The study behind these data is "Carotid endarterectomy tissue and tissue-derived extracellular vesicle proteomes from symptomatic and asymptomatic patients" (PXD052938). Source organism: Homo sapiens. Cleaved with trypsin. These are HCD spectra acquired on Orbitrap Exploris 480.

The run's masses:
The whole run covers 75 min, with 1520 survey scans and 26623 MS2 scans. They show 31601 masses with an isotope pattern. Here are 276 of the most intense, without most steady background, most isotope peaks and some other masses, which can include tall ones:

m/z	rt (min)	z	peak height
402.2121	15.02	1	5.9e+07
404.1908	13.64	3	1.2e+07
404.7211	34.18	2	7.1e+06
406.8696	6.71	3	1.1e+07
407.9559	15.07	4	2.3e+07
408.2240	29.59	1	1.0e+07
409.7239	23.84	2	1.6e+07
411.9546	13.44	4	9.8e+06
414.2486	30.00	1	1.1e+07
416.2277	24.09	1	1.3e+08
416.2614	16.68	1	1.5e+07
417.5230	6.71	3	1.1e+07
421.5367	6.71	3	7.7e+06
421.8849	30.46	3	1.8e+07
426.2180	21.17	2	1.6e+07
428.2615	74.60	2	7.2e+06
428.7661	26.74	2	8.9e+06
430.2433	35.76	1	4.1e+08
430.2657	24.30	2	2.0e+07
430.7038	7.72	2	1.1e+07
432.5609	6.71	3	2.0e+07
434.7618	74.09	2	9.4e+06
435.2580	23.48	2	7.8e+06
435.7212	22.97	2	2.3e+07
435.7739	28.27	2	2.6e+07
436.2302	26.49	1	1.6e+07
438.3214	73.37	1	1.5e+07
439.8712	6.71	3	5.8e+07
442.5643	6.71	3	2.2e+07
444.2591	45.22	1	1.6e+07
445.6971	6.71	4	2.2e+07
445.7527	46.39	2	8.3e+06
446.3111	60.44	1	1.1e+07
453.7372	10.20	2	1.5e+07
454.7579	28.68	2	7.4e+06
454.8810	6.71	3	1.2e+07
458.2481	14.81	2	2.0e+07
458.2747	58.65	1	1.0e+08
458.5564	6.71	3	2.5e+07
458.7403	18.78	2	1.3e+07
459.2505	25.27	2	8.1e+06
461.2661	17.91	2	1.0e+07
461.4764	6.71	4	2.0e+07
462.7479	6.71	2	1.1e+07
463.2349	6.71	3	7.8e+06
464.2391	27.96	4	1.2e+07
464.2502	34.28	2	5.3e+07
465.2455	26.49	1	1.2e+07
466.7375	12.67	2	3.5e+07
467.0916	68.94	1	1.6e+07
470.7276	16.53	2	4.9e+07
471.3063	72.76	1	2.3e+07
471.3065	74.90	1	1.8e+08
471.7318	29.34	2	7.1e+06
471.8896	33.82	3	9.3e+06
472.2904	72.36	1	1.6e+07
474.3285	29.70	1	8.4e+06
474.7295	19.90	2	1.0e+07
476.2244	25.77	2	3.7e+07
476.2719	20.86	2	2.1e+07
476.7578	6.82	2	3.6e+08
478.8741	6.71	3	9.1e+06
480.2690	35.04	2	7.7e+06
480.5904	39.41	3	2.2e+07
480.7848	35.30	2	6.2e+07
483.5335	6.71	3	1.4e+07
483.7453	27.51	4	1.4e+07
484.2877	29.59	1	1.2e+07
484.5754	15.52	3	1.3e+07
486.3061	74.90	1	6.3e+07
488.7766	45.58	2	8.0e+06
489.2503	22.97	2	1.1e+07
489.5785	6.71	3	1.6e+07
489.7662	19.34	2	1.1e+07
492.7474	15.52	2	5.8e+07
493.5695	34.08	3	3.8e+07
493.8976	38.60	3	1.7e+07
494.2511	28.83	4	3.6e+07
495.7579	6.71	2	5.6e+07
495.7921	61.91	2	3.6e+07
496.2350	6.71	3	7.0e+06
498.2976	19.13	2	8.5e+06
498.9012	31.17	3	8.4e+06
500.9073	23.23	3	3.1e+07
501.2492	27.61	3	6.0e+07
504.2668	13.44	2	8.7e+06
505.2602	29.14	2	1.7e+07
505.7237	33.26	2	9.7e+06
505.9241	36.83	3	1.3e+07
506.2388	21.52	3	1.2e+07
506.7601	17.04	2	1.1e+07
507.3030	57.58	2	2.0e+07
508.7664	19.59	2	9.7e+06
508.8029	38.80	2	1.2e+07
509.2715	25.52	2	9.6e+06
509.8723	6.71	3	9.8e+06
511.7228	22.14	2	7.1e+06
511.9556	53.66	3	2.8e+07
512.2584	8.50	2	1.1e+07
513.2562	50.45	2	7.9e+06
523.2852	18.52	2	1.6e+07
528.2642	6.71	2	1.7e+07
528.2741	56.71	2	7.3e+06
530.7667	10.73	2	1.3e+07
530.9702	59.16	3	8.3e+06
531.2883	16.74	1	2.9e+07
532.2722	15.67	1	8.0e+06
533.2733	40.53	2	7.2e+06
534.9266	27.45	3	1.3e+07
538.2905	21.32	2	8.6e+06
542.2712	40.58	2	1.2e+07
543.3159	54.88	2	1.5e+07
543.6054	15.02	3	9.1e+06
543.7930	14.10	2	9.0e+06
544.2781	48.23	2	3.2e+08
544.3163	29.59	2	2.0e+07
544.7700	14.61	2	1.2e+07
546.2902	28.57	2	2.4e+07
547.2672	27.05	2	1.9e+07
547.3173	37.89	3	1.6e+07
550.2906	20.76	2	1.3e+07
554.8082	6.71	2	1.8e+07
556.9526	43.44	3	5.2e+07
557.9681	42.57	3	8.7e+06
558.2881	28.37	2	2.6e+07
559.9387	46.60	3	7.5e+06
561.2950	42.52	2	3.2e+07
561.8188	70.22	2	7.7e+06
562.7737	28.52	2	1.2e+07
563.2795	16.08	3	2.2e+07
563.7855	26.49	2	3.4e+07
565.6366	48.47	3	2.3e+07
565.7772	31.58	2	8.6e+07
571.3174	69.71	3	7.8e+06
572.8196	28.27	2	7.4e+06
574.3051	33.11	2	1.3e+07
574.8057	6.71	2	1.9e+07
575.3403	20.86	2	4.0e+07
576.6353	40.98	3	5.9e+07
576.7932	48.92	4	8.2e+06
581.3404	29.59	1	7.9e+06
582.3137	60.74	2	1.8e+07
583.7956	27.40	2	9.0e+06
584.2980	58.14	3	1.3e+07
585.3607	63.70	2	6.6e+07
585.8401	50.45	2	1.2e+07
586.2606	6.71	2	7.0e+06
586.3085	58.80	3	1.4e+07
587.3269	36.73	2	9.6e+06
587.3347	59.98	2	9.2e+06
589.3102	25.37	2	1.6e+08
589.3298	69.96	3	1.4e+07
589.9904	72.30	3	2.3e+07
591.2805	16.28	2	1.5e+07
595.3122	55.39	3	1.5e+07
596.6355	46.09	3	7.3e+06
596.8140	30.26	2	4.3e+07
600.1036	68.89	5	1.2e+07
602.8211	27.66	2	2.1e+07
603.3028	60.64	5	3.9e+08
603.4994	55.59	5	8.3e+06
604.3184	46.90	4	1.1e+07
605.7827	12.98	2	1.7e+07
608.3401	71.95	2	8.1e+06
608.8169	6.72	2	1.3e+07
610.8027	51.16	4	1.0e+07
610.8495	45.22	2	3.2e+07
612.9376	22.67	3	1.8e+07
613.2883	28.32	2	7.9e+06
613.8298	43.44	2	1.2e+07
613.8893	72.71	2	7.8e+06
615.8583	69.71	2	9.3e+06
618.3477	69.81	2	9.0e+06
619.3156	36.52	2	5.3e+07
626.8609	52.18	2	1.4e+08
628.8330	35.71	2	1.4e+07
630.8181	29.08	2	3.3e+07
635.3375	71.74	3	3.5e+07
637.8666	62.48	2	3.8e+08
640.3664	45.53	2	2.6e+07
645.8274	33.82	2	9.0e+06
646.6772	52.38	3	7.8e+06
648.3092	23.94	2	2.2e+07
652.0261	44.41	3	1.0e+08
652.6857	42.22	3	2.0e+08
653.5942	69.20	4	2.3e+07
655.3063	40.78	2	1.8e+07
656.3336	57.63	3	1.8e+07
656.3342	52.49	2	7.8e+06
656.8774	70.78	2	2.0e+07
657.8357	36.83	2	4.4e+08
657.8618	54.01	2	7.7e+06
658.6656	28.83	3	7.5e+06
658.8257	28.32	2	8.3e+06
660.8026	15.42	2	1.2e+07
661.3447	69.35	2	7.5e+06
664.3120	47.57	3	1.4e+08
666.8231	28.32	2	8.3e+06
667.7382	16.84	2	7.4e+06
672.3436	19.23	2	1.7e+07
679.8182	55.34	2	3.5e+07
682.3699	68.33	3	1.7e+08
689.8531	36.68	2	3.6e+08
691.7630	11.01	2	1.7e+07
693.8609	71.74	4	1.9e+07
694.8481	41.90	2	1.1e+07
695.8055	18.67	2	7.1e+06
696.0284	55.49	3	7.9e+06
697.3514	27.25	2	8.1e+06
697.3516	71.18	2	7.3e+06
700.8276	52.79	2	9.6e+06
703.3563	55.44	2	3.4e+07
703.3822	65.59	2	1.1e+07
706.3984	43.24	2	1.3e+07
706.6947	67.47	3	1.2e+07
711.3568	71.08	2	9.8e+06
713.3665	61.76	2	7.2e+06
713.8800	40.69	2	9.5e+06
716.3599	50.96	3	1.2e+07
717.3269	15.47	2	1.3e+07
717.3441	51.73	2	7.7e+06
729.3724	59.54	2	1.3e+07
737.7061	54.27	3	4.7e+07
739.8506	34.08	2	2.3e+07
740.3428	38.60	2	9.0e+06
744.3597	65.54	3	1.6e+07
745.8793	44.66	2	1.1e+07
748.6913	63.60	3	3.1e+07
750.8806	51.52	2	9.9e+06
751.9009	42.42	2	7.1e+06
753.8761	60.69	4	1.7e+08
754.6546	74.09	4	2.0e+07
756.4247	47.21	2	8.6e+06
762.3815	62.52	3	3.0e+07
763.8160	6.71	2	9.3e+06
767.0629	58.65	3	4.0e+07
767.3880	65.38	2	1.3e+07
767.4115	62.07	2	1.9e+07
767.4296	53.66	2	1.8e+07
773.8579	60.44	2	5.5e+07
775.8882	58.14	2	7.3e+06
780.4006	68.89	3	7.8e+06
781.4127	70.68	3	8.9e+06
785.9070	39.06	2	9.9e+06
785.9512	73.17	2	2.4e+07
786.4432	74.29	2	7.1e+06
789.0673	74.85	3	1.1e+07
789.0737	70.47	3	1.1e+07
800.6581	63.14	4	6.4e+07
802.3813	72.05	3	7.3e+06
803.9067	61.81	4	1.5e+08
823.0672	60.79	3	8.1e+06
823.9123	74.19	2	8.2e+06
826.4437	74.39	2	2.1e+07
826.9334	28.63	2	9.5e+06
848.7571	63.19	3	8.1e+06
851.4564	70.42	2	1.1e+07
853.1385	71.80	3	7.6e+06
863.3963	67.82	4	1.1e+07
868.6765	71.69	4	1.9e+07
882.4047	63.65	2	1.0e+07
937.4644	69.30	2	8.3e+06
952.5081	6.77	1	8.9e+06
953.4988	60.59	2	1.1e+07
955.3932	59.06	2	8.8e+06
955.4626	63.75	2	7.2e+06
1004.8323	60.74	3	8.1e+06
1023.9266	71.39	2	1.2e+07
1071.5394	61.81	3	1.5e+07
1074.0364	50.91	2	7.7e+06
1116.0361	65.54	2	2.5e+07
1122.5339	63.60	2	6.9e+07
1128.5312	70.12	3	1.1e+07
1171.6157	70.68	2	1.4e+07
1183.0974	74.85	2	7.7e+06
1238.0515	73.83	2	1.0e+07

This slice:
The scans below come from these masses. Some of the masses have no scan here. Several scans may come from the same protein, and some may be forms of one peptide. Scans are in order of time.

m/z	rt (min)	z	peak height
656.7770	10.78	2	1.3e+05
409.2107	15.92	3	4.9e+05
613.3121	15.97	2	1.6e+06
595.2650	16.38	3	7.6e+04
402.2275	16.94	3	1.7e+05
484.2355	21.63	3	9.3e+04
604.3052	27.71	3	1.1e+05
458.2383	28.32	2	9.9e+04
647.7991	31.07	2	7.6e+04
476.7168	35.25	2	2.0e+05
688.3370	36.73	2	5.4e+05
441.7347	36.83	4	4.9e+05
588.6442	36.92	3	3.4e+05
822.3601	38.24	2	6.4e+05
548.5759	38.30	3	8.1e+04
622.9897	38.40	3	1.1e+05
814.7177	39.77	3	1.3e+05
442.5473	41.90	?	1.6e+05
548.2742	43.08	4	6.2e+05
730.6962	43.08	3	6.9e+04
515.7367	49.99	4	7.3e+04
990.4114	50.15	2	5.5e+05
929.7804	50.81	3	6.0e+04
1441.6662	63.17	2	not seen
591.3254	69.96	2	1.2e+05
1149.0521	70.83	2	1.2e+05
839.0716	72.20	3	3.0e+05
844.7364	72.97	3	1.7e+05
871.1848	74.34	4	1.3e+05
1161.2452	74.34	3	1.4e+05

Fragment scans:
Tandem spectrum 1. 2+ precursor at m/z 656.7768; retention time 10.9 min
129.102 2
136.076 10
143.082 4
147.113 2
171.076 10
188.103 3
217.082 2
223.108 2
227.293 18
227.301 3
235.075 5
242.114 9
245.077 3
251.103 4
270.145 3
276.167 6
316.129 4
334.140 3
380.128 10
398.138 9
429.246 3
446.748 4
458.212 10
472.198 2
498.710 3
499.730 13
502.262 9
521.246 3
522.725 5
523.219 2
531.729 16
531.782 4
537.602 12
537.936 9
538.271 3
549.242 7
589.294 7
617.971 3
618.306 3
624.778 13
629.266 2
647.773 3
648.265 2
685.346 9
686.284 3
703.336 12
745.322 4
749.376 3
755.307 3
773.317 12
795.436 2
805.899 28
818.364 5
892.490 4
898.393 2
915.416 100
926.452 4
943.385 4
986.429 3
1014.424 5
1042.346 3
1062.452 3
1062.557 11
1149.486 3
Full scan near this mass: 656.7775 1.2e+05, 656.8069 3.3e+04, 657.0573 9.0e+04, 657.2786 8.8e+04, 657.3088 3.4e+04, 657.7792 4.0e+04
Proposed sequence: YSM(ox)PDNSPETR
Estimated probability: 0.99
Fragment ions: 276.167 (y2) | 502.262 (y4) | 589.294 (y5) | 703.336 (y6) | 818.364 (y7) | 915.416 (y8) | 458.212 (y8²⁺) | 1062.452 (y9) | 531.729 (y9²⁺) | 1149.486 (y10) | 251.103 (b2) | 398.138 (b3) | 898.393 (y8-NH3) | 499.730 (y9-CH4SO²⁺) | 522.725 (y9-H2O²⁺) | 523.219 (y9-NH3²⁺) | 334.140 (b3-CH4SO) | 380.128 (b3-H2O) | 223.108 (a2) | 624.778 (prec-CH4SO²⁺) | 647.773 (prec-H2O²⁺) | 648.265 (prec-NH3²⁺) | 235.075 (SM(ox) internal) | 136.076 (imm Y)

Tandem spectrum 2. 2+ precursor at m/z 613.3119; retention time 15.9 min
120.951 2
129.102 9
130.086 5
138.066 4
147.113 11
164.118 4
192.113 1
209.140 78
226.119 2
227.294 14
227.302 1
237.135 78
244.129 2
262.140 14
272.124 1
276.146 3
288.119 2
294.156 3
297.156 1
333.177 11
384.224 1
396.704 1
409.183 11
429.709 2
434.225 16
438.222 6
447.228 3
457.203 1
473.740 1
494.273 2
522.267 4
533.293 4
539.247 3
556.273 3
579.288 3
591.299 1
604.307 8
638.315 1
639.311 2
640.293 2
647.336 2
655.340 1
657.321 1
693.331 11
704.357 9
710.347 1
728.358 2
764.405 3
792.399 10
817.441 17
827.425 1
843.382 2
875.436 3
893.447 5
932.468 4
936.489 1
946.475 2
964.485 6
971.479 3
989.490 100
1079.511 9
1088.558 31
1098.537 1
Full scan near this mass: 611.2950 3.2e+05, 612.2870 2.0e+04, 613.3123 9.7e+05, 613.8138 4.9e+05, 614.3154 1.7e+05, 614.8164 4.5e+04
Proposed sequence: HVGDLGNVTADK
Estimated probability: 0.99
Fragment ions: 147.113 (y1) | 262.140 (y2) | 333.177 (y3) | 434.225 (y4) | 533.293 (y5) | 647.336 (y6) | 704.357 (y7) | 817.441 (y8) | 932.468 (y9) | 989.490 (y10) | 1088.558 (y11) | 237.135 (b2) | 294.156 (b3) | 409.183 (b4) | 522.267 (b5) | 579.288 (b6) | 693.331 (b7) | 792.399 (b8) | 396.704 (b8²⁺) | 893.447 (b9) | 447.228 (b9²⁺) | 964.485 (b10) | 1079.511 (b11) | 129.102 (y1-H2O) | 130.086 (y1-NH3) | 244.129 (y2-H2O) | 971.479 (y10-H2O) | 276.146 (b3-H2O) | 875.436 (b9-H2O) | 438.222 (b9-H2O²⁺) | 946.475 (b10-H2O) | 473.740 (b10-H2O²⁺) | 209.140 (a2) | 494.273 (a5) | 764.405 (a8) | 936.489 (a10) | 604.307 (prec-H2O²⁺) | 272.124 (VGD internal) | 288.119 (TAD internal) | 384.224 (LGNV internal)

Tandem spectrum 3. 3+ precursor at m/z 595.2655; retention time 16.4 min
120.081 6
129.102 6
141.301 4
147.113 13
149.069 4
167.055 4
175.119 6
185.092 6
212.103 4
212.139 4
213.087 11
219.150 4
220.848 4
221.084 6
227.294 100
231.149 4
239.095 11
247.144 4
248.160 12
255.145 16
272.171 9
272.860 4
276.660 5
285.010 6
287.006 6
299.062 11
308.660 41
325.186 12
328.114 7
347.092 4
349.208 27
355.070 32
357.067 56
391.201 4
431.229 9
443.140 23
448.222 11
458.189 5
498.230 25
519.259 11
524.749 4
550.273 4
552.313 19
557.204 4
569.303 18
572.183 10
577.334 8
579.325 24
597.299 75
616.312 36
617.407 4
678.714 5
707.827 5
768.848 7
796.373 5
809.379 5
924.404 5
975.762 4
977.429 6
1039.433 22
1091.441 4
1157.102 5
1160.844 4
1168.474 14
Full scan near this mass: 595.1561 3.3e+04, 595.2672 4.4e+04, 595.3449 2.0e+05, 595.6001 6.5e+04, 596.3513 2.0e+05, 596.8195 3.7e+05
Proposed sequence: RPDEVPDDDEPAGPM(ox)K
Estimated probability: 0.99
Fragment ions: 147.113 (y1) | 391.201 (y3) | 448.222 (y4) | 519.259 (y5) | 616.312 (y6) | 308.660 (y6²⁺) | 498.230 (b4) | 597.299 (b5) | 809.379 (b7) | 924.404 (b8) | 1039.433 (b9) | 1168.474 (b10) | 129.102 (y1-H2O) | 552.313 (y6-CH4SO) | 276.660 (y6-CH4SO²⁺) | 569.303 (a5) | 328.114 (PDD internal) | 443.140 (PDDD internal) | 572.183 (PDDDE internal)

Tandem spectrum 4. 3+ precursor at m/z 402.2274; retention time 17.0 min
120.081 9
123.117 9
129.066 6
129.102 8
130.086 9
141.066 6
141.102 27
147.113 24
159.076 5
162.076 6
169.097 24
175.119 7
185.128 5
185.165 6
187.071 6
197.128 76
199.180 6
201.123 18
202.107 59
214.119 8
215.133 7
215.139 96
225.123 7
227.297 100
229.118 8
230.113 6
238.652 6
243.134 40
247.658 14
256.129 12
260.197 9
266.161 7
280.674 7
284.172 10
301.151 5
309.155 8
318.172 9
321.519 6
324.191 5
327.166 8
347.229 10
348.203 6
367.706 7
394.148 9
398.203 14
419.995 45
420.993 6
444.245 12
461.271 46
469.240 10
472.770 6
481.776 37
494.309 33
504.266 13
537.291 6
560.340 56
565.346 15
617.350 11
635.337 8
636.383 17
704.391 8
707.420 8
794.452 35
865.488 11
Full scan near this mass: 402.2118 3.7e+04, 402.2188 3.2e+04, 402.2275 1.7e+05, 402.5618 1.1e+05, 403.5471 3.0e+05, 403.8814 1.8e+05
Proposed sequence: LEPASAAAPLHK
Estimated probability: 0.99
Fragment ions: 147.113 (y1) | 284.172 (y2) | 494.309 (y4) | 247.658 (y4²⁺) | 565.346 (y5) | 636.383 (y6) | 707.420 (y7) | 794.452 (y8) | 865.488 (y9) | 481.776 (y10²⁺) | 321.519 (y10³⁺) | 243.134 (b2) | 129.102 (y1-H2O) | 130.086 (y1-NH3) | 266.161 (y2-H2O) | 472.770 (y10-H2O²⁺) | 537.291 (y11-H2O²⁺) | 225.123 (b2-H2O) | 215.139 (a2) | 214.119 (AAA internal) | 230.113 (ASA internal) | 256.129 (PAS internal) | 301.151 (ASAA internal) | 327.166 (PASA internal) | 348.203 (PLH internal) | 398.203 (PASAA internal) | 469.240 (PASAAA internal)

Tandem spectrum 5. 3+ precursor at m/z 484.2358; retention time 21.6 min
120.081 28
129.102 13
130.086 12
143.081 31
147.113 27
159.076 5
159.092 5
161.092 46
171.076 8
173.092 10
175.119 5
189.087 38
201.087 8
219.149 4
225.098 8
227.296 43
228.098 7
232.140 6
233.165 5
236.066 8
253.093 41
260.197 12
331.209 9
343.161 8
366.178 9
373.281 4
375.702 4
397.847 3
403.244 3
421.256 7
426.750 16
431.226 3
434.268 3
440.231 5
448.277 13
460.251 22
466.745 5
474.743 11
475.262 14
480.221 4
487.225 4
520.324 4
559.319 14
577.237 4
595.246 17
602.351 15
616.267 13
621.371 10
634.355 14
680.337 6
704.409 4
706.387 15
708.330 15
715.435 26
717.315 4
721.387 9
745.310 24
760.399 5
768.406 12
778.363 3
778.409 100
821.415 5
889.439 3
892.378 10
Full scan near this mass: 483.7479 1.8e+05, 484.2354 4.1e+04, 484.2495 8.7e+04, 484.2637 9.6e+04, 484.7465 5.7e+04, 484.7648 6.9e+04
Proposed sequence: RSENEEFVEVGR
Estimated probability: 0.99
Fragment ions: 175.119 (y1) | 232.140 (y2) | 331.209 (y3) | 460.251 (y4) | 559.319 (y5) | 706.387 (y6) | 487.225 (b4) | 616.267 (b5) | 745.310 (b6) | 892.378 (b7) | 717.315 (a6) | 120.081 (imm F)
Likely interfering peptide: DHINDIIK, charge 2, m/z 484.26; its peaks: 147.113 (y1) | 253.093 (b2) | 260.197 (y2) | 366.178 (b3) | 373.281 (y3) | 480.221 (b4) | 595.246 (b5) | 602.351 (y5) | 708.330 (b6) | 715.435 (y6) | 821.415 (b7)

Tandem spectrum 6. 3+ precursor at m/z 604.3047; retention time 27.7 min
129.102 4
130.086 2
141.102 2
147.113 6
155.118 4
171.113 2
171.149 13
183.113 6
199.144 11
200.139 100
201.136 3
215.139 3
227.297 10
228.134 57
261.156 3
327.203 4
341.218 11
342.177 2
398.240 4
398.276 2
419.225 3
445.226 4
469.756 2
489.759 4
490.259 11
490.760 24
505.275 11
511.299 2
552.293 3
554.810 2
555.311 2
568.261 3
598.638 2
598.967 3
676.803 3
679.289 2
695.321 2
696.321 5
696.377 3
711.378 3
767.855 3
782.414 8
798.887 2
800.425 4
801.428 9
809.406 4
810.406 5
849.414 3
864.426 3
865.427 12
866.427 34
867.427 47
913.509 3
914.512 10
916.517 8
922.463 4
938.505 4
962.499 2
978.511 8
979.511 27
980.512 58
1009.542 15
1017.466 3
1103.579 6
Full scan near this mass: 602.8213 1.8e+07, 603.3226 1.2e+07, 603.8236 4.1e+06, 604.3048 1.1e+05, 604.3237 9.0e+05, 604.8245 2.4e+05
Proposed sequence: LTLSHPSDAPQIQEM(ox)K
Estimated probability: 0.90
Fragment ions: 147.113 (y1) | 445.226 (y7²⁺) | 798.887 (y14²⁺) | 849.414 (y15²⁺) | 215.139 (b2) | 922.463 (b9) | 129.102 (y1-H2O) | 130.086 (y1-NH3)
Likely interfering peptide: NIIGLQM(ox)GTNK, charge 2, m/z 602.82; its peaks: 228.134 (b2) | 261.156 (y2) | 341.218 (b3) | 398.240 (b4) | 419.225 (y4) | 864.426 (y8)

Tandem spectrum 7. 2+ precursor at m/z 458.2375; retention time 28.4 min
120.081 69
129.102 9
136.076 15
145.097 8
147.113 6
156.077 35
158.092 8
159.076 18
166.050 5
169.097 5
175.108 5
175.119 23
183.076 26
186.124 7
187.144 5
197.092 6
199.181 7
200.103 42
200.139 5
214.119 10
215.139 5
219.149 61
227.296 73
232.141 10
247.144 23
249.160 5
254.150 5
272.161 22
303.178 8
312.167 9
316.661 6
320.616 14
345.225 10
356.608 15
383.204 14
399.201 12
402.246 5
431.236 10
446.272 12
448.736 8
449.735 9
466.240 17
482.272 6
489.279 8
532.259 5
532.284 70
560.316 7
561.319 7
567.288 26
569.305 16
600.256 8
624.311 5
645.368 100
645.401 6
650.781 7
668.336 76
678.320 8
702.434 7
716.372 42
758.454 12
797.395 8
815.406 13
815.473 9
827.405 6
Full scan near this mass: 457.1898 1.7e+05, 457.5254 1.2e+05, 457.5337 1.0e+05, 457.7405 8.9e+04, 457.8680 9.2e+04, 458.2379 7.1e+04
Proposed sequence: AQFSVAGVH
Estimated probability: 0.99
Fragment ions: 156.077 (y1) | 312.167 (y3) | 383.204 (y4) | 482.272 (y5) | 569.305 (y6) | 716.372 (y7) | 200.103 (b2) | 827.405 (y8-NH3) | 183.076 (b2-NH3) | 120.081 (imm F)

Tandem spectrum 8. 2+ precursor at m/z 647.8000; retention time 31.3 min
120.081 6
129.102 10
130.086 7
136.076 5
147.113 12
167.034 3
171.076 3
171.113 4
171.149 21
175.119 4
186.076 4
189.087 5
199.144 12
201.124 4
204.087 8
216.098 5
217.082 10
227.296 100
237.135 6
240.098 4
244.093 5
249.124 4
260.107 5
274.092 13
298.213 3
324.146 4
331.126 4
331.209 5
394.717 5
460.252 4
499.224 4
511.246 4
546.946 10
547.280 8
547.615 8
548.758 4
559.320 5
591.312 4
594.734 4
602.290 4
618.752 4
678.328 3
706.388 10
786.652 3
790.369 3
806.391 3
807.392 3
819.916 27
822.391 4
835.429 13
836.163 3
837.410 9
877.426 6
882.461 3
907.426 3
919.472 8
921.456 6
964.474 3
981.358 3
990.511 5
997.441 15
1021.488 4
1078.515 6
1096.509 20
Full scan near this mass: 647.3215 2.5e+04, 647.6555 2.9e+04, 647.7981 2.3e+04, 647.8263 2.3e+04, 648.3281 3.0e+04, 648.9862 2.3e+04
Compared with scan 5, the neutral mass is about 156.10 Da lighter. Recurring here: that scan's y1, y3, y4, y5 and y6. Moved by the same mass: scan 5's b4 to 331.126 (b3 here).
Proposed sequence: SENEEFVEVGR
Estimated probability: 0.90
Fragment ions: 175.119 (y1) | 331.209 (y3) | 460.252 (y4) | 559.320 (y5) | 706.388 (y6) | 835.429 (y7) | 964.474 (y8) | 1078.515 (y9) | 217.082 (b2) | 331.126 (b3) | 189.087 (a2) | 120.081 (imm F)

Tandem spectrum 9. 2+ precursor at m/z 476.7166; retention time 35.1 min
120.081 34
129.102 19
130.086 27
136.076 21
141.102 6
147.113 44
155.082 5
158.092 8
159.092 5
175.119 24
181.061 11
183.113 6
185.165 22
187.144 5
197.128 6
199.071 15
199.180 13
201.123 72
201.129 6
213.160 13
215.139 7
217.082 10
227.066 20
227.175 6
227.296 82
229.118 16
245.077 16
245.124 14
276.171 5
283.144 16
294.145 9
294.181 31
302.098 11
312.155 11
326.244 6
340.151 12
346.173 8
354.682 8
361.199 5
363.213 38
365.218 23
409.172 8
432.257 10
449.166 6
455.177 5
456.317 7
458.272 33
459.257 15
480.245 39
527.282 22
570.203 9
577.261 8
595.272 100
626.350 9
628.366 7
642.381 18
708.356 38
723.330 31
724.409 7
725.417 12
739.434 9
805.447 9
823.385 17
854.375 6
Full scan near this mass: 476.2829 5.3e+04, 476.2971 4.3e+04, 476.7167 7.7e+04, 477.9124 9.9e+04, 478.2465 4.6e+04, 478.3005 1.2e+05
Proposed sequence: EDLDDAFK
Estimated probability: 0.99
Fragment ions: 147.113 (y1) | 294.181 (y2) | 365.218 (y3) | 480.245 (y4) | 595.272 (y5) | 708.356 (y6) | 354.682 (y6²⁺) | 823.385 (y7) | 245.077 (b2) | 129.102 (y1-H2O) | 130.086 (y1-NH3) | 276.171 (y2-H2O) | 577.261 (y5-H2O) | 346.173 (y6-NH3²⁺) | 227.066 (b2-H2O) | 340.151 (b3-H2O) | 455.177 (b4-H2O) | 570.203 (b5-H2O) | 217.082 (a2) | 302.098 (DDA internal) | 449.166 (DDAF internal) | 120.081 (imm F)
Likely interfering peptide: VLLVPGPEK, charge 2, m/z 476.30; its peaks: 213.160 (b2) | 326.244 (b3) | 527.282 (y5) | 626.350 (y6) | 739.434 (y7)

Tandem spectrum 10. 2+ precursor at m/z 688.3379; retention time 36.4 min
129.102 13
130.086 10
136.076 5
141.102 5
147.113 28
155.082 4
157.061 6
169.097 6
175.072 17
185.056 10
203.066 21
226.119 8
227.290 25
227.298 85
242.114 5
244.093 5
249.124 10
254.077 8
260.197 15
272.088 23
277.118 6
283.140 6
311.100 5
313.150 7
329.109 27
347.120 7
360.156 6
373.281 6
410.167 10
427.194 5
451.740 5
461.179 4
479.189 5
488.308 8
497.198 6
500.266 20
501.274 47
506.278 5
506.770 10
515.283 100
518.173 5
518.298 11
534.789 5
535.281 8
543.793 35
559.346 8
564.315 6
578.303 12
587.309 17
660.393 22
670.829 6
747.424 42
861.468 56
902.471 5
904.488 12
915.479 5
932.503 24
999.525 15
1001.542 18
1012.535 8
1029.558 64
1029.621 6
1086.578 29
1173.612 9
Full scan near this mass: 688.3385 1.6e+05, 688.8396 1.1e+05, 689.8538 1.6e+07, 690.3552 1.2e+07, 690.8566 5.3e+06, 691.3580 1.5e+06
Proposed sequence: DSSGPANSTADLLK
Estimated probability: 0.99
Fragment ions: 147.113 (y1) | 260.197 (y2) | 373.281 (y3) | 488.308 (y4) | 559.346 (y5) | 660.393 (y6) | 747.424 (y7) | 861.468 (y8) | 932.503 (y9) | 1029.558 (y10) | 515.283 (y10²⁺) | 1086.578 (y11) | 543.793 (y11²⁺) | 1173.612 (y12) | 587.309 (y12²⁺) | 203.066 (b2) | 347.120 (b4) | 129.102 (y1-H2O) | 130.086 (y1-NH3) | 915.479 (y9-NH3) | 1012.535 (y10-NH3) | 506.278 (y10-H2O²⁺) | 506.770 (y10-NH3²⁺) | 534.789 (y11-H2O²⁺) | 535.281 (y11-NH3²⁺) | 578.303 (y12-H2O²⁺) | 185.056 (b2-H2O) | 272.088 (b3-H2O) | 329.109 (b4-H2O) | 497.198 (b6-H2O) | 175.072 (a2) | 141.102 (PA-CO internal) | 155.082 (GP internal) | 169.097 (PA internal) | 226.119 (GPA internal) | 242.114 (SGP internal) | 283.140 (PAN internal) | 313.150 (SGPA internal)

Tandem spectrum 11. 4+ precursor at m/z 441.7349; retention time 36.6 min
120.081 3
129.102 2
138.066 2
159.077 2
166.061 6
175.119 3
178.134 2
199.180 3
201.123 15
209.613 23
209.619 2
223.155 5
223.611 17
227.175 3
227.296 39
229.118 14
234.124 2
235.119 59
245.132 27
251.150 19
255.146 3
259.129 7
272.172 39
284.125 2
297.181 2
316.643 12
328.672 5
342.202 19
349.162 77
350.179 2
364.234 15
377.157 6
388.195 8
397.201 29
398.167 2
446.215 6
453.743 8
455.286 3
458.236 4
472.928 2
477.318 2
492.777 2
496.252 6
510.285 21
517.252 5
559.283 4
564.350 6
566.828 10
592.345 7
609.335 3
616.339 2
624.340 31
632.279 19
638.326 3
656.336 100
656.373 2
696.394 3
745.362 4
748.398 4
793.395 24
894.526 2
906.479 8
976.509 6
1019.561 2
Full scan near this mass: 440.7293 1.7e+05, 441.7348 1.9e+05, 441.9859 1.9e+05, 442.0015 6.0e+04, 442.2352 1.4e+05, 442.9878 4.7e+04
Proposed sequence: PHNPADILLHPTGEPR
Estimated probability: 0.99
Fragment ions: 175.119 (y1) | 272.172 (y2) | 458.236 (y4) | 559.283 (y5) | 656.336 (y6) | 328.672 (y6²⁺) | 793.395 (y7) | 397.201 (y7²⁺) | 906.479 (y8) | 453.743 (y8²⁺) | 1019.561 (y9) | 510.285 (y9²⁺) | 566.828 (y10²⁺) | 624.340 (y11²⁺) | 235.119 (b2) | 349.162 (b3) | 446.215 (b4) | 223.611 (b4²⁺) | 517.252 (b5) | 259.129 (b5²⁺) | 632.279 (b6) | 316.643 (b6²⁺) | 745.362 (b7) | 255.146 (y2-NH3) | 638.326 (y6-H2O) | 388.195 (y7-H2O²⁺) | 159.077 (TG internal) | 199.180 (IL-CO internal) | 201.123 (DI-CO internal) | 223.155 (LH-CO internal) | 227.175 (IL internal) | 229.118 (DI internal) | 251.150 (LH internal) | 284.125 (PAD internal) | 342.202 (DIL internal) | 364.234 (LLH internal) | 398.167 (NPAD internal) | 455.286 (DILL internal) | 477.318 (ILLH internal)

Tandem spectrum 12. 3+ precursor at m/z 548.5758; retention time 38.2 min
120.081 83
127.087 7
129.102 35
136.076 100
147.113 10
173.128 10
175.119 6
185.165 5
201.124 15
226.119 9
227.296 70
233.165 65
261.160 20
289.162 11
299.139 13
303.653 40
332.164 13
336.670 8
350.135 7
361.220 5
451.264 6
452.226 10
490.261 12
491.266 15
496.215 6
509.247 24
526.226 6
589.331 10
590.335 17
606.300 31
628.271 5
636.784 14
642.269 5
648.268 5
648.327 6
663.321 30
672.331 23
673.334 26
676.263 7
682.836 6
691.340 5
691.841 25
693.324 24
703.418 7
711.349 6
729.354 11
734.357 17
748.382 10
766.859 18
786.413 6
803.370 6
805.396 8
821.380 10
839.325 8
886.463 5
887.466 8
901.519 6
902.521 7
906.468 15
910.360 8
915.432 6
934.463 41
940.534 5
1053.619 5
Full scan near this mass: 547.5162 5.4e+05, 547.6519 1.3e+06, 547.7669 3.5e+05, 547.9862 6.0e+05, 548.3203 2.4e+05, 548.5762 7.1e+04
Proposed sequence: YYEGYYAAGPGYGGR
Estimated probability: 0.99
Fragment ions: 175.119 (y1) | 289.162 (y3) | 452.226 (y4) | 509.247 (y5) | 606.300 (y6) | 303.653 (y6²⁺) | 663.321 (y7) | 332.164 (y7²⁺) | 734.357 (y8) | 805.396 (y9) | 676.263 (b5) | 839.325 (b6) | 910.360 (b7) | 299.139 (a2) | 648.268 (a5) | 226.119 (AGP internal) | 350.135 (YEG internal) | 136.076 (imm Y)

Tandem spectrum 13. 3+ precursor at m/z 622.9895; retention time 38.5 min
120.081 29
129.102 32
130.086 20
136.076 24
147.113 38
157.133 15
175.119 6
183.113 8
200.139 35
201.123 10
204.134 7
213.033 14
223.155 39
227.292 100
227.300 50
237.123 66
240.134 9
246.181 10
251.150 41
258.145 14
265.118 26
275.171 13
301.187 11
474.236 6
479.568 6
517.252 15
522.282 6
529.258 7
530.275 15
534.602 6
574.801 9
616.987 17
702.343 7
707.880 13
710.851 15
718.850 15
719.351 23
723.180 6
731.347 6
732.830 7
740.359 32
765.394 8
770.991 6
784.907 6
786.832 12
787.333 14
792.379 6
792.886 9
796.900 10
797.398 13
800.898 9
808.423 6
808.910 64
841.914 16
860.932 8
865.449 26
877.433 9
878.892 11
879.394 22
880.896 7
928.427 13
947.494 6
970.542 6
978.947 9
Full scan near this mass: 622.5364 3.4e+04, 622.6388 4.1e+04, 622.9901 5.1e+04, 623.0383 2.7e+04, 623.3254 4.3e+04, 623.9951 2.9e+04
Proposed sequence: HLSDIIEEREQELQK
Estimated probability: 0.99
Fragment ions: 147.113 (y1) | 275.171 (y2) | 530.275 (y8²⁺) | 707.880 (y11²⁺) | 765.394 (y12²⁺) | 808.910 (y13²⁺) | 865.449 (y14²⁺) | 251.150 (b2) | 808.423 (b7) | 740.359 (b12²⁺) | 796.900 (b13²⁺) | 860.932 (b14²⁺) | 129.102 (y1-H2O) | 130.086 (y1-NH3) | 258.145 (y2-NH3) | 731.347 (b12-H2O²⁺) | 223.155 (a2) | 616.987 (prec-H2O³⁺) | 797.398 (b13²⁺ 13C)

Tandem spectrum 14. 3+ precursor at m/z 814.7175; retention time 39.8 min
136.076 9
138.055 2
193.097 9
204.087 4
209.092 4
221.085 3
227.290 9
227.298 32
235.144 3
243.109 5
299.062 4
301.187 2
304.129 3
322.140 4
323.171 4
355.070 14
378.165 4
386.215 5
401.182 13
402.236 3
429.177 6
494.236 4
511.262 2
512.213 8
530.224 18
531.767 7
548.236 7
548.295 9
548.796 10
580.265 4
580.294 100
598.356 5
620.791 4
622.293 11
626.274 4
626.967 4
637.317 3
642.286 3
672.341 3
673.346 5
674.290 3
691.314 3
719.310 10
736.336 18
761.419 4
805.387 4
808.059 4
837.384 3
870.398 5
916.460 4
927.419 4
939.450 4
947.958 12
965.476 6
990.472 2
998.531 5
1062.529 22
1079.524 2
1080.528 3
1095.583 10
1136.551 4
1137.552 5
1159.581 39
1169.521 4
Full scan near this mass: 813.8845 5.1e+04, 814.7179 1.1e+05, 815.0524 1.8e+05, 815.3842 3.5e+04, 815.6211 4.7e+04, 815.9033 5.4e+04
Proposed sequence: EPGYTPPGAGNQNPPGM(ox)YPVTGPK
Estimated probability: 0.90
Fragment ions: 301.187 (y3) | 402.236 (y4) | 598.356 (y6) | 761.419 (y7) | 965.476 (y9) | 1062.529 (y10) | 531.767 (y10²⁺) | 1159.581 (y11) | 580.294 (y11²⁺) | 637.317 (y12²⁺) | 947.958 (y19²⁺) | 548.236 (b5) | 870.398 (b9) | 927.419 (b10) | 1169.521 (b12) | 998.531 (y10-CH4SO) | 1095.583 (y11-CH4SO) | 548.295 (y11-CH4SO²⁺) | 939.450 (y19-NH3²⁺) | 209.092 (b2-H2O) | 429.177 (b4-H2O) | 530.224 (b5-H2O) | 243.109 (NQ internal) | 304.129 (GYT-H2O internal) | 322.140 (GYT internal) | 323.171 (PPGA internal) | 494.236 (PPGAGN internal) | 136.076 (imm Y) | 548.796 (y11-CH4SO²⁺ 13C)

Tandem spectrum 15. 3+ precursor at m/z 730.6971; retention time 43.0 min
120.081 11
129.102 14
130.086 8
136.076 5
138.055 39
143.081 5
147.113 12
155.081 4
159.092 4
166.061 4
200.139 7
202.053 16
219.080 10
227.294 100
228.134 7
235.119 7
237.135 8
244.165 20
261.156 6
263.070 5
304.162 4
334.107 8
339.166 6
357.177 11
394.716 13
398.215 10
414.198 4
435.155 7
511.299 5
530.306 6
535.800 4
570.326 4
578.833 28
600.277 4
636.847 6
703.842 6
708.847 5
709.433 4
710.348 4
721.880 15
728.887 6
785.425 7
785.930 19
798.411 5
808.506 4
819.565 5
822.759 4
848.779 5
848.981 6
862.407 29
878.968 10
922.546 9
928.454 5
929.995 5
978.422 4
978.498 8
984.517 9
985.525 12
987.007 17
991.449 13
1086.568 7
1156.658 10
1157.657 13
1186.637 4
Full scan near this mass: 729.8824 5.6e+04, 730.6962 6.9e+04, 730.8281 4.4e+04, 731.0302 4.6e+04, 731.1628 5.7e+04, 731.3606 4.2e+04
Proposed sequence: AM(ox)DTWLNADPHNVVVLHNK
Estimated probability: 0.99
Fragment ions: 147.113 (y1) | 261.156 (y2) | 398.215 (y3) | 511.299 (y4) | 709.433 (y6) | 808.506 (y7) | 922.546 (y8) | 530.306 (y9²⁺) | 1156.658 (y10) | 578.833 (y10²⁺) | 728.887 (y13²⁺) | 785.425 (y14²⁺) | 219.080 (b2) | 334.107 (b3) | 435.155 (b4) | 129.102 (y1-H2O) | 130.086 (y1-NH3) | 155.081 (b2-CH4SO) | 414.198 (LNAD internal) | 159.092 (imm W) | 1157.657 (y10 13C)

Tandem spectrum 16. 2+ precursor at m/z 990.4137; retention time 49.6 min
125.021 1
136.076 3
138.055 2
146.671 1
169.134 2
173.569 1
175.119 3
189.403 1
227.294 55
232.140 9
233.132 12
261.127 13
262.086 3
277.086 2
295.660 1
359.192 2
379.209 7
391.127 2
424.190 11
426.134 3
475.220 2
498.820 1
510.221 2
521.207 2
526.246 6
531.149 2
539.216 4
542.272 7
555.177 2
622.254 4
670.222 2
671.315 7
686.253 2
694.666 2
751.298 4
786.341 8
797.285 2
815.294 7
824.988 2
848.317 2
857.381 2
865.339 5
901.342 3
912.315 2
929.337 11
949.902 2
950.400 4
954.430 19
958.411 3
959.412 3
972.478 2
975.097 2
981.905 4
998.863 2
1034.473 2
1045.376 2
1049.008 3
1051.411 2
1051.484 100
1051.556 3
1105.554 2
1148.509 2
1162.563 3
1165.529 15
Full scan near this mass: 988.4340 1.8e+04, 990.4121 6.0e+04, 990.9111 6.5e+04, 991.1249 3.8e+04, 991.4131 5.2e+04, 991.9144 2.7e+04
Proposed sequence: M(ox)LYDM(ox)ENPPADEYFGR
Estimated probability: 0.99
Fragment ions: 175.119 (y1) | 232.140 (y2) | 379.209 (y3) | 542.272 (y4) | 671.315 (y5) | 786.341 (y6) | 857.381 (y7) | 954.430 (y8) | 1051.484 (y9) | 526.246 (y9²⁺) | 1165.529 (y10) | 261.127 (b2) | 424.190 (b3) | 539.216 (b4) | 686.253 (b5) | 815.294 (b6) | 929.337 (b7) | 1148.509 (y10-NH3) | 475.220 (b4-CH4SO) | 521.207 (b4-H2O) | 622.254 (b5-CH4SO) | 751.298 (b6-CH4SO) | 797.285 (b6-H2O) | 865.339 (b7-CH4SO) | 912.315 (b7-NH3) | 233.132 (a2) | 901.342 (a7) | 958.411 (prec-CH4SO²⁺) | 981.905 (prec-NH3²⁺) | 277.086 (M(ox)E internal) | 391.127 (M(ox)EN internal) | 426.134 (YDM(ox) internal) | 510.221 (PPADE internal) | 555.177 (YDM(ox)E internal) | 136.076 (imm Y)

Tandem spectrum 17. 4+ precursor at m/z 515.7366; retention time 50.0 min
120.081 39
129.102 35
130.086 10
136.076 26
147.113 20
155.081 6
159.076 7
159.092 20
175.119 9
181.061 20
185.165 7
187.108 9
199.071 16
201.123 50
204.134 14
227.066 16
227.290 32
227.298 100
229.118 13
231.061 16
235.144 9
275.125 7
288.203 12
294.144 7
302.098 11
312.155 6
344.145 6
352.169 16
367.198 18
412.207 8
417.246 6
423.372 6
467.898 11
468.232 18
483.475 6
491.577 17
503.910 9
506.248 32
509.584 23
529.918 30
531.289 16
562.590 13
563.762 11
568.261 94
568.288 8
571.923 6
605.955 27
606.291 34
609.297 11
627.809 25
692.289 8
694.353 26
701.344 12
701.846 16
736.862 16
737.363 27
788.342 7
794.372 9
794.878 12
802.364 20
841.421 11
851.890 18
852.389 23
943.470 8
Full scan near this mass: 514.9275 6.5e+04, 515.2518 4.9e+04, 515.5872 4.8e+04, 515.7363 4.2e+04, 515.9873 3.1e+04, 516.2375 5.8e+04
Proposed sequence: EDLDDAFKDDRFPEYGK
Estimated probability: 0.99
Fragment ions: 147.113 (y1) | 204.134 (y2) | 367.198 (y3) | 506.248 (y8²⁺) | 563.762 (y9²⁺) | 627.809 (y10²⁺) | 701.344 (y11²⁺) | 467.898 (y11³⁺) | 736.862 (y12²⁺) | 491.577 (y12³⁺) | 794.372 (y13²⁺) | 529.918 (y13³⁺) | 851.890 (y14²⁺) | 568.261 (y14³⁺) | 605.955 (y15³⁺) | 483.475 (y16⁴⁺) | 129.102 (y1-H2O) | 130.086 (y1-NH3) | 187.108 (y2-NH3) | 227.066 (b2-H2O) | 302.098 (DDA internal) | 344.145 (DLD internal) | 120.081 (imm F) | 136.076 (imm Y) | 468.232 (y11³⁺ 13C) | 606.291 (y15³⁺ 13C) | 701.846 (y11²⁺ 13C) | 737.363 (y12²⁺ 13C) | 794.878 (y13²⁺ 13C) | 852.389 (y14²⁺ 13C)

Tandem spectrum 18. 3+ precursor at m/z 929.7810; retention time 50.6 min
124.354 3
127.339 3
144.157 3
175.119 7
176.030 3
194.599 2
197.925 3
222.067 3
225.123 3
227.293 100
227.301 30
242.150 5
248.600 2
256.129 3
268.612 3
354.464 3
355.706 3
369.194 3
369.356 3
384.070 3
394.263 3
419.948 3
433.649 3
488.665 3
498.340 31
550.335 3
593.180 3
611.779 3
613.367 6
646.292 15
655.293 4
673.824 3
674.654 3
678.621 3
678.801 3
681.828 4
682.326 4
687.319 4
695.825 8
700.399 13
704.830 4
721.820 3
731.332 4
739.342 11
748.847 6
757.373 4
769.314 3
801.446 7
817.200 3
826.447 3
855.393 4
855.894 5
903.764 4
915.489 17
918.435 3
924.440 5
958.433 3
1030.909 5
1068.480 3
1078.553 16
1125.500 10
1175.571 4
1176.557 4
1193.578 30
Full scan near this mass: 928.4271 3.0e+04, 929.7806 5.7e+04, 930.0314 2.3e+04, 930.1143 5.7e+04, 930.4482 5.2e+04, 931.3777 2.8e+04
Proposed sequence: IQGM(ox)EHLENGPSVSVDYNTSDPLIR
Estimated probability: 0.99
Fragment ions: 175.119 (y1) | 498.340 (y4) | 613.367 (y5) | 700.399 (y6) | 801.446 (y7) | 915.489 (y8) | 1078.553 (y9) | 1193.578 (y10) | 242.150 (b2) | 1068.480 (b9) | 1125.500 (b10) | 611.779 (b11²⁺) | 655.293 (b12²⁺) | 704.830 (b13²⁺) | 855.393 (b16²⁺) | 1175.571 (y10-H2O) | 1176.557 (y10-NH3) | 681.828 (y12-NH3²⁺) | 225.123 (b2-NH3) | 646.292 (b12-H2O²⁺) | 695.825 (b13-H2O²⁺) | 739.342 (b14-H2O²⁺) | 682.326 (y12-NH3²⁺ 13C) | 855.894 (b16²⁺ 13C)

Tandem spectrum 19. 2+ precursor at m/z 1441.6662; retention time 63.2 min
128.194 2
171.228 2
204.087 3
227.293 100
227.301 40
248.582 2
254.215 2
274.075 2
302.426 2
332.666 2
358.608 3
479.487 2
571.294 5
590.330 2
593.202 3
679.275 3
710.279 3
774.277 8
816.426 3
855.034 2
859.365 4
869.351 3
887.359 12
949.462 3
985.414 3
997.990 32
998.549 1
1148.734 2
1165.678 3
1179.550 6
Proposed sequence: GGM(ox)DYAYIPPPGLQPEPGYGYAPNQGR at M+1
Estimated probability: 0.60
Fragment ions: 571.294 (y5) | 1179.550 (y11) | 949.462 (y18²⁺) | 997.990 (y19²⁺) | 774.277 (b7) | 887.359 (b8) | 593.202 (b6-H2O) | 710.279 (b7-CH4SO) | 869.351 (b8-H2O) | 859.365 (a8) | 590.330 (PPPGLQ internal)

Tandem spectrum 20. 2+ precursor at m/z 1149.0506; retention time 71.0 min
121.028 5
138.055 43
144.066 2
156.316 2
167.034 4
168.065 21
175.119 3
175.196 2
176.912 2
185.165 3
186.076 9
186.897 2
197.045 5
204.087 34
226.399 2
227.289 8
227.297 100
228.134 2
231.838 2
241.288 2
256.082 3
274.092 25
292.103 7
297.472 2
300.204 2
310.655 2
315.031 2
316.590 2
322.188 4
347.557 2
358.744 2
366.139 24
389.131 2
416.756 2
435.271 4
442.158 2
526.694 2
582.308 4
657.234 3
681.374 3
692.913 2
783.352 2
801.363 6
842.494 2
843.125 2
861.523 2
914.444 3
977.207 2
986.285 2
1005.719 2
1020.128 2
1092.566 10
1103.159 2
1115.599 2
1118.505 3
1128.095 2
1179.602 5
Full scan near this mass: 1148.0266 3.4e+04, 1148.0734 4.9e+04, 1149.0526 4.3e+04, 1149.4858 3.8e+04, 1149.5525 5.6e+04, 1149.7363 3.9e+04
Proposed sequence: IVEGSDAEIGM(ox)SPWQVM(ox)LFR
Estimated probability: 0.90
Fragment ions: 175.119 (y1) | 322.188 (y2) | 435.271 (y3) | 582.308 (y4) | 681.374 (y5) | 1092.566 (y8) | 1179.602 (y9) | 801.363 (b8) | 914.444 (b9) | 1118.505 (b11) | 1115.599 (y9-CH4SO) | 783.352 (b8-H2O) | 185.165 (a2)

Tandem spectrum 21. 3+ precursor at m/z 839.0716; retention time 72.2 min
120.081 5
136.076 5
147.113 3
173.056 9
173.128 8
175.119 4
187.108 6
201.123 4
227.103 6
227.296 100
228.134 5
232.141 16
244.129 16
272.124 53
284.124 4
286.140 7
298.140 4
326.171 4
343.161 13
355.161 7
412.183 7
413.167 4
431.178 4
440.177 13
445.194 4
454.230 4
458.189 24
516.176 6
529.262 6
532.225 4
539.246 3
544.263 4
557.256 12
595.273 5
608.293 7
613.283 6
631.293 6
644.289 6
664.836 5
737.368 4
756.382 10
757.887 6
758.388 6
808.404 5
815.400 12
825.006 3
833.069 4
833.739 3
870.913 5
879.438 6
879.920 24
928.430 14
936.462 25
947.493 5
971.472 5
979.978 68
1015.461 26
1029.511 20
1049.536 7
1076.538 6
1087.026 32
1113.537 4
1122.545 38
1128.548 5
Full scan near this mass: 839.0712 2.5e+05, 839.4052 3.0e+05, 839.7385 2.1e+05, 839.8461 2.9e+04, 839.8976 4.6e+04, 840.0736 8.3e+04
Proposed sequence: unidentified

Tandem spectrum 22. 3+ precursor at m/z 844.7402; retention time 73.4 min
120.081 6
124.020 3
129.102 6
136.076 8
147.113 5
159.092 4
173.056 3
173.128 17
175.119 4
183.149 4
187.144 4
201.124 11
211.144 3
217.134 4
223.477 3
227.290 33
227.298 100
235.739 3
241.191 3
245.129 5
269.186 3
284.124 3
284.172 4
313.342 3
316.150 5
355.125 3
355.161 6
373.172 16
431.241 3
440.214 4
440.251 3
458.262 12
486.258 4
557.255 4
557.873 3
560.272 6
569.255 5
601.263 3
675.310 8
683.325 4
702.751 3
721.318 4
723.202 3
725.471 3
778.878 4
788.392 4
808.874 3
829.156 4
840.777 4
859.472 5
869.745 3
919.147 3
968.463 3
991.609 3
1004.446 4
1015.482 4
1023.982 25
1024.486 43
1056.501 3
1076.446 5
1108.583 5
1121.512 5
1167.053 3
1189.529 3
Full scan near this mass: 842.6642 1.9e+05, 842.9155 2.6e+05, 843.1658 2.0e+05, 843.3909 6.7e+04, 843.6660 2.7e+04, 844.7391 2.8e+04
Proposed sequence: SLDGIPFTVDAGGLIHC(triox)IEDFHK
Estimated probability: 0.85
Fragment ions: 147.113 (y1) | 284.172 (y2) | 431.241 (y3) | 675.310 (y5) | 788.392 (y6) | 1076.446 (y8) | 1189.529 (y9) | 1023.982 (y18²⁺) | 201.124 (b2) | 316.150 (b3) | 373.172 (b4) | 486.258 (b5) | 129.102 (y1-H2O) | 355.161 (b4-H2O) | 173.128 (a2) | 458.262 (a5) | 560.272 (PFTVD internal) | 120.081 (imm F) | 1024.486 (y18²⁺ 13C)

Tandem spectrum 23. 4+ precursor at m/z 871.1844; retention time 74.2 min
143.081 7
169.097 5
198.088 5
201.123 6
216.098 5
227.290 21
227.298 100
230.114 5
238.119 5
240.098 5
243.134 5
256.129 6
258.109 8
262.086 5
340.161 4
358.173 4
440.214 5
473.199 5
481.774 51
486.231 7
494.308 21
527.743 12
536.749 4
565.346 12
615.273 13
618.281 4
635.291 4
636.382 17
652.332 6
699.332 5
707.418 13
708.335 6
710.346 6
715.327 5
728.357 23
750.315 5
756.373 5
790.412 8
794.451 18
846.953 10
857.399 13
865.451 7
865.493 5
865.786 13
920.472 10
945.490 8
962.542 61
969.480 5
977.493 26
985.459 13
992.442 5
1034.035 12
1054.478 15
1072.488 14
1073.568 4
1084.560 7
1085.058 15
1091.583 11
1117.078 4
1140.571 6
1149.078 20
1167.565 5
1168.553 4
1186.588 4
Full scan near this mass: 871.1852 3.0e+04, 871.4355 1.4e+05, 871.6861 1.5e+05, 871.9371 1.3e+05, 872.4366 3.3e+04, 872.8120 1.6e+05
Relative to scan 4, this peptide measures about 2277.05 Da heavier. The peaks in common include scan 4's y4, y5, y6, y7, y8, y9 and y10²⁺.
Proposed sequence: AASQQEIEQSIETLNM(ox)LM(ox)LDLEPASAAAPLHK
Estimated probability: 0.99
Fragment ions: 494.308 (y4) | 565.346 (y5) | 636.382 (y6) | 707.418 (y7) | 794.451 (y8) | 865.493 (y9) | 962.542 (y10) | 481.774 (y10²⁺) | 1091.583 (y11) | 790.412 (y15²⁺) | 846.953 (y16²⁺) | 920.472 (y17²⁺) | 977.493 (y18²⁺) | 1034.035 (y19²⁺) | 1084.560 (y20²⁺) | 1149.078 (y21²⁺) | 143.081 (b2) | 230.114 (b3) | 358.173 (b4) | 486.231 (b5) | 615.273 (b6) | 728.357 (b7) | 857.399 (b8) | 985.459 (b9) | 1072.488 (b10) | 1073.568 (y11-H2O) | 945.490 (y18-CH4SO²⁺) | 1117.078 (y21-CH4SO²⁺) | 1140.571 (y21-NH3²⁺) | 340.161 (b4-H2O) | 710.346 (b7-H2O) | 1054.478 (b10-H2O) | 1167.565 (b11-H2O) | 1168.553 (b11-NH3) | 169.097 (PA internal) | 198.088 (SQ-H2O internal) | 201.123 (SI internal) | 216.098 (SQ internal) | 238.119 (PAS-H2O internal) | 240.098 (QE-H2O internal) | 243.134 (EI internal) | 256.129 (PAS internal) | 258.109 (QE internal) | 262.086 (NM(ox) internal) | 473.199 (SQQE internal) | 1085.058 (y20²⁺ 13C)

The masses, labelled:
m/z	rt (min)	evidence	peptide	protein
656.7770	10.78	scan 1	YSM(ox)PDNSPETR	TNS1
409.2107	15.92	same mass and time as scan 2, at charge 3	HVGDLGNVTADK	SOD1
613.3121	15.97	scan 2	HVGDLGNVTADK	SOD1
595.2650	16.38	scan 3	RPDEVPDDDEPAGPM(ox)K	NPTN
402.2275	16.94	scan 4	LEPASAAAPLHK	TNS1
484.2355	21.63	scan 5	RSENEEFVEVGR	PRKAR1A
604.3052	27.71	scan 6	LTLSHPSDAPQIQEM(ox)K	SPTA1
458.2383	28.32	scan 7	AQFSVAGVH	TNS1
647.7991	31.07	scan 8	SENEEFVEVGR	PRKAR1A
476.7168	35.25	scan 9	EDLDDAFK	TNS1
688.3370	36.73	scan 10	DSSGPANSTADLLK	TNS1
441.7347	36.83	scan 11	PHNPADILLHPTGEPR	TNS1
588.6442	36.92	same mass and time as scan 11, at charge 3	PHNPADILLHPTGEPR	TNS1
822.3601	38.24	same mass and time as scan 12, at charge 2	YYEGYYAAGPGYGGR	LPP
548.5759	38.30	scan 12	YYEGYYAAGPGYGGR	LPP
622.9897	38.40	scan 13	HLSDIIEEREQELQK	SPTA1
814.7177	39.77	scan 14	EPGYTPPGAGNQNPPGM(ox)YPVTGPK	LPP
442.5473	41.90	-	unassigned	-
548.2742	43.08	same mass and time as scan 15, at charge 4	AM(ox)DTWLNADPHNVVVLHNK	TNS1
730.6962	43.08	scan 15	AM(ox)DTWLNADPHNVVVLHNK	TNS1
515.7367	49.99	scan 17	EDLDDAFKDDRFPEYGK	TNS1
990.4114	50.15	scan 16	M(ox)LYDM(ox)ENPPADEYFGR	LPP
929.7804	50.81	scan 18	IQGM(ox)EHLENGPSVSVDYNTSDPLIR	TNS1
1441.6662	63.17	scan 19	GGM(ox)DYAYIPPPGLQPEPGYGYAPNQGR at M+1 (uncertain)	LPP, if the peptide is right
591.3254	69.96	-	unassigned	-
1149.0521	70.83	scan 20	IVEGSDAEIGM(ox)SPWQVM(ox)LFR	F2
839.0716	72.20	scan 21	unassigned	-
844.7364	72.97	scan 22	SLDGIPFTVDAGGLIHC(triox)IEDFHK	LPP
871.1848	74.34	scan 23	AASQQEIEQSIETLNM(ox)LM(ox)LDLEPASAAAPLHK	TNS1
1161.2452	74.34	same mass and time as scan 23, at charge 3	AASQQEIEQSIETLNM(ox)LM(ox)LDLEPASAAAPLHK	TNS1

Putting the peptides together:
- Scans 1, 4, 7, 9, 10, 11, 15, 17, 18 and 23: 10 peptides of Tensin-1 (TNS1, Q9HBL0). These scans cover residues 221-239, 408-424, 436-460, 824-855, 1112-1127, 1268-1276, 1544-1554 and 1685-1698 of its 1839 residues.
- Scans 5 and 8: 2 peptides of cAMP-dependent protein kinase type I-alpha regulatory subunit (PRKAR1A, P10644). These scans cover residues 306-317 of its 381 residues.
- Scans 6 and 13: 2 peptides of Spectrin alpha chain, erythrocytic 1 (SPTA1, P02549). These scans cover residues 330-345 and 2133-2147 of its 2419 residues.
- Scans 12, 14, 16 and 22: 4 peptides of Lipoma-preferred partner (LPP, Q93052). These scans cover residues 296-310, 329-352, 400-415 and 508-530 of its 612 residues. Scan 19 may belong here too.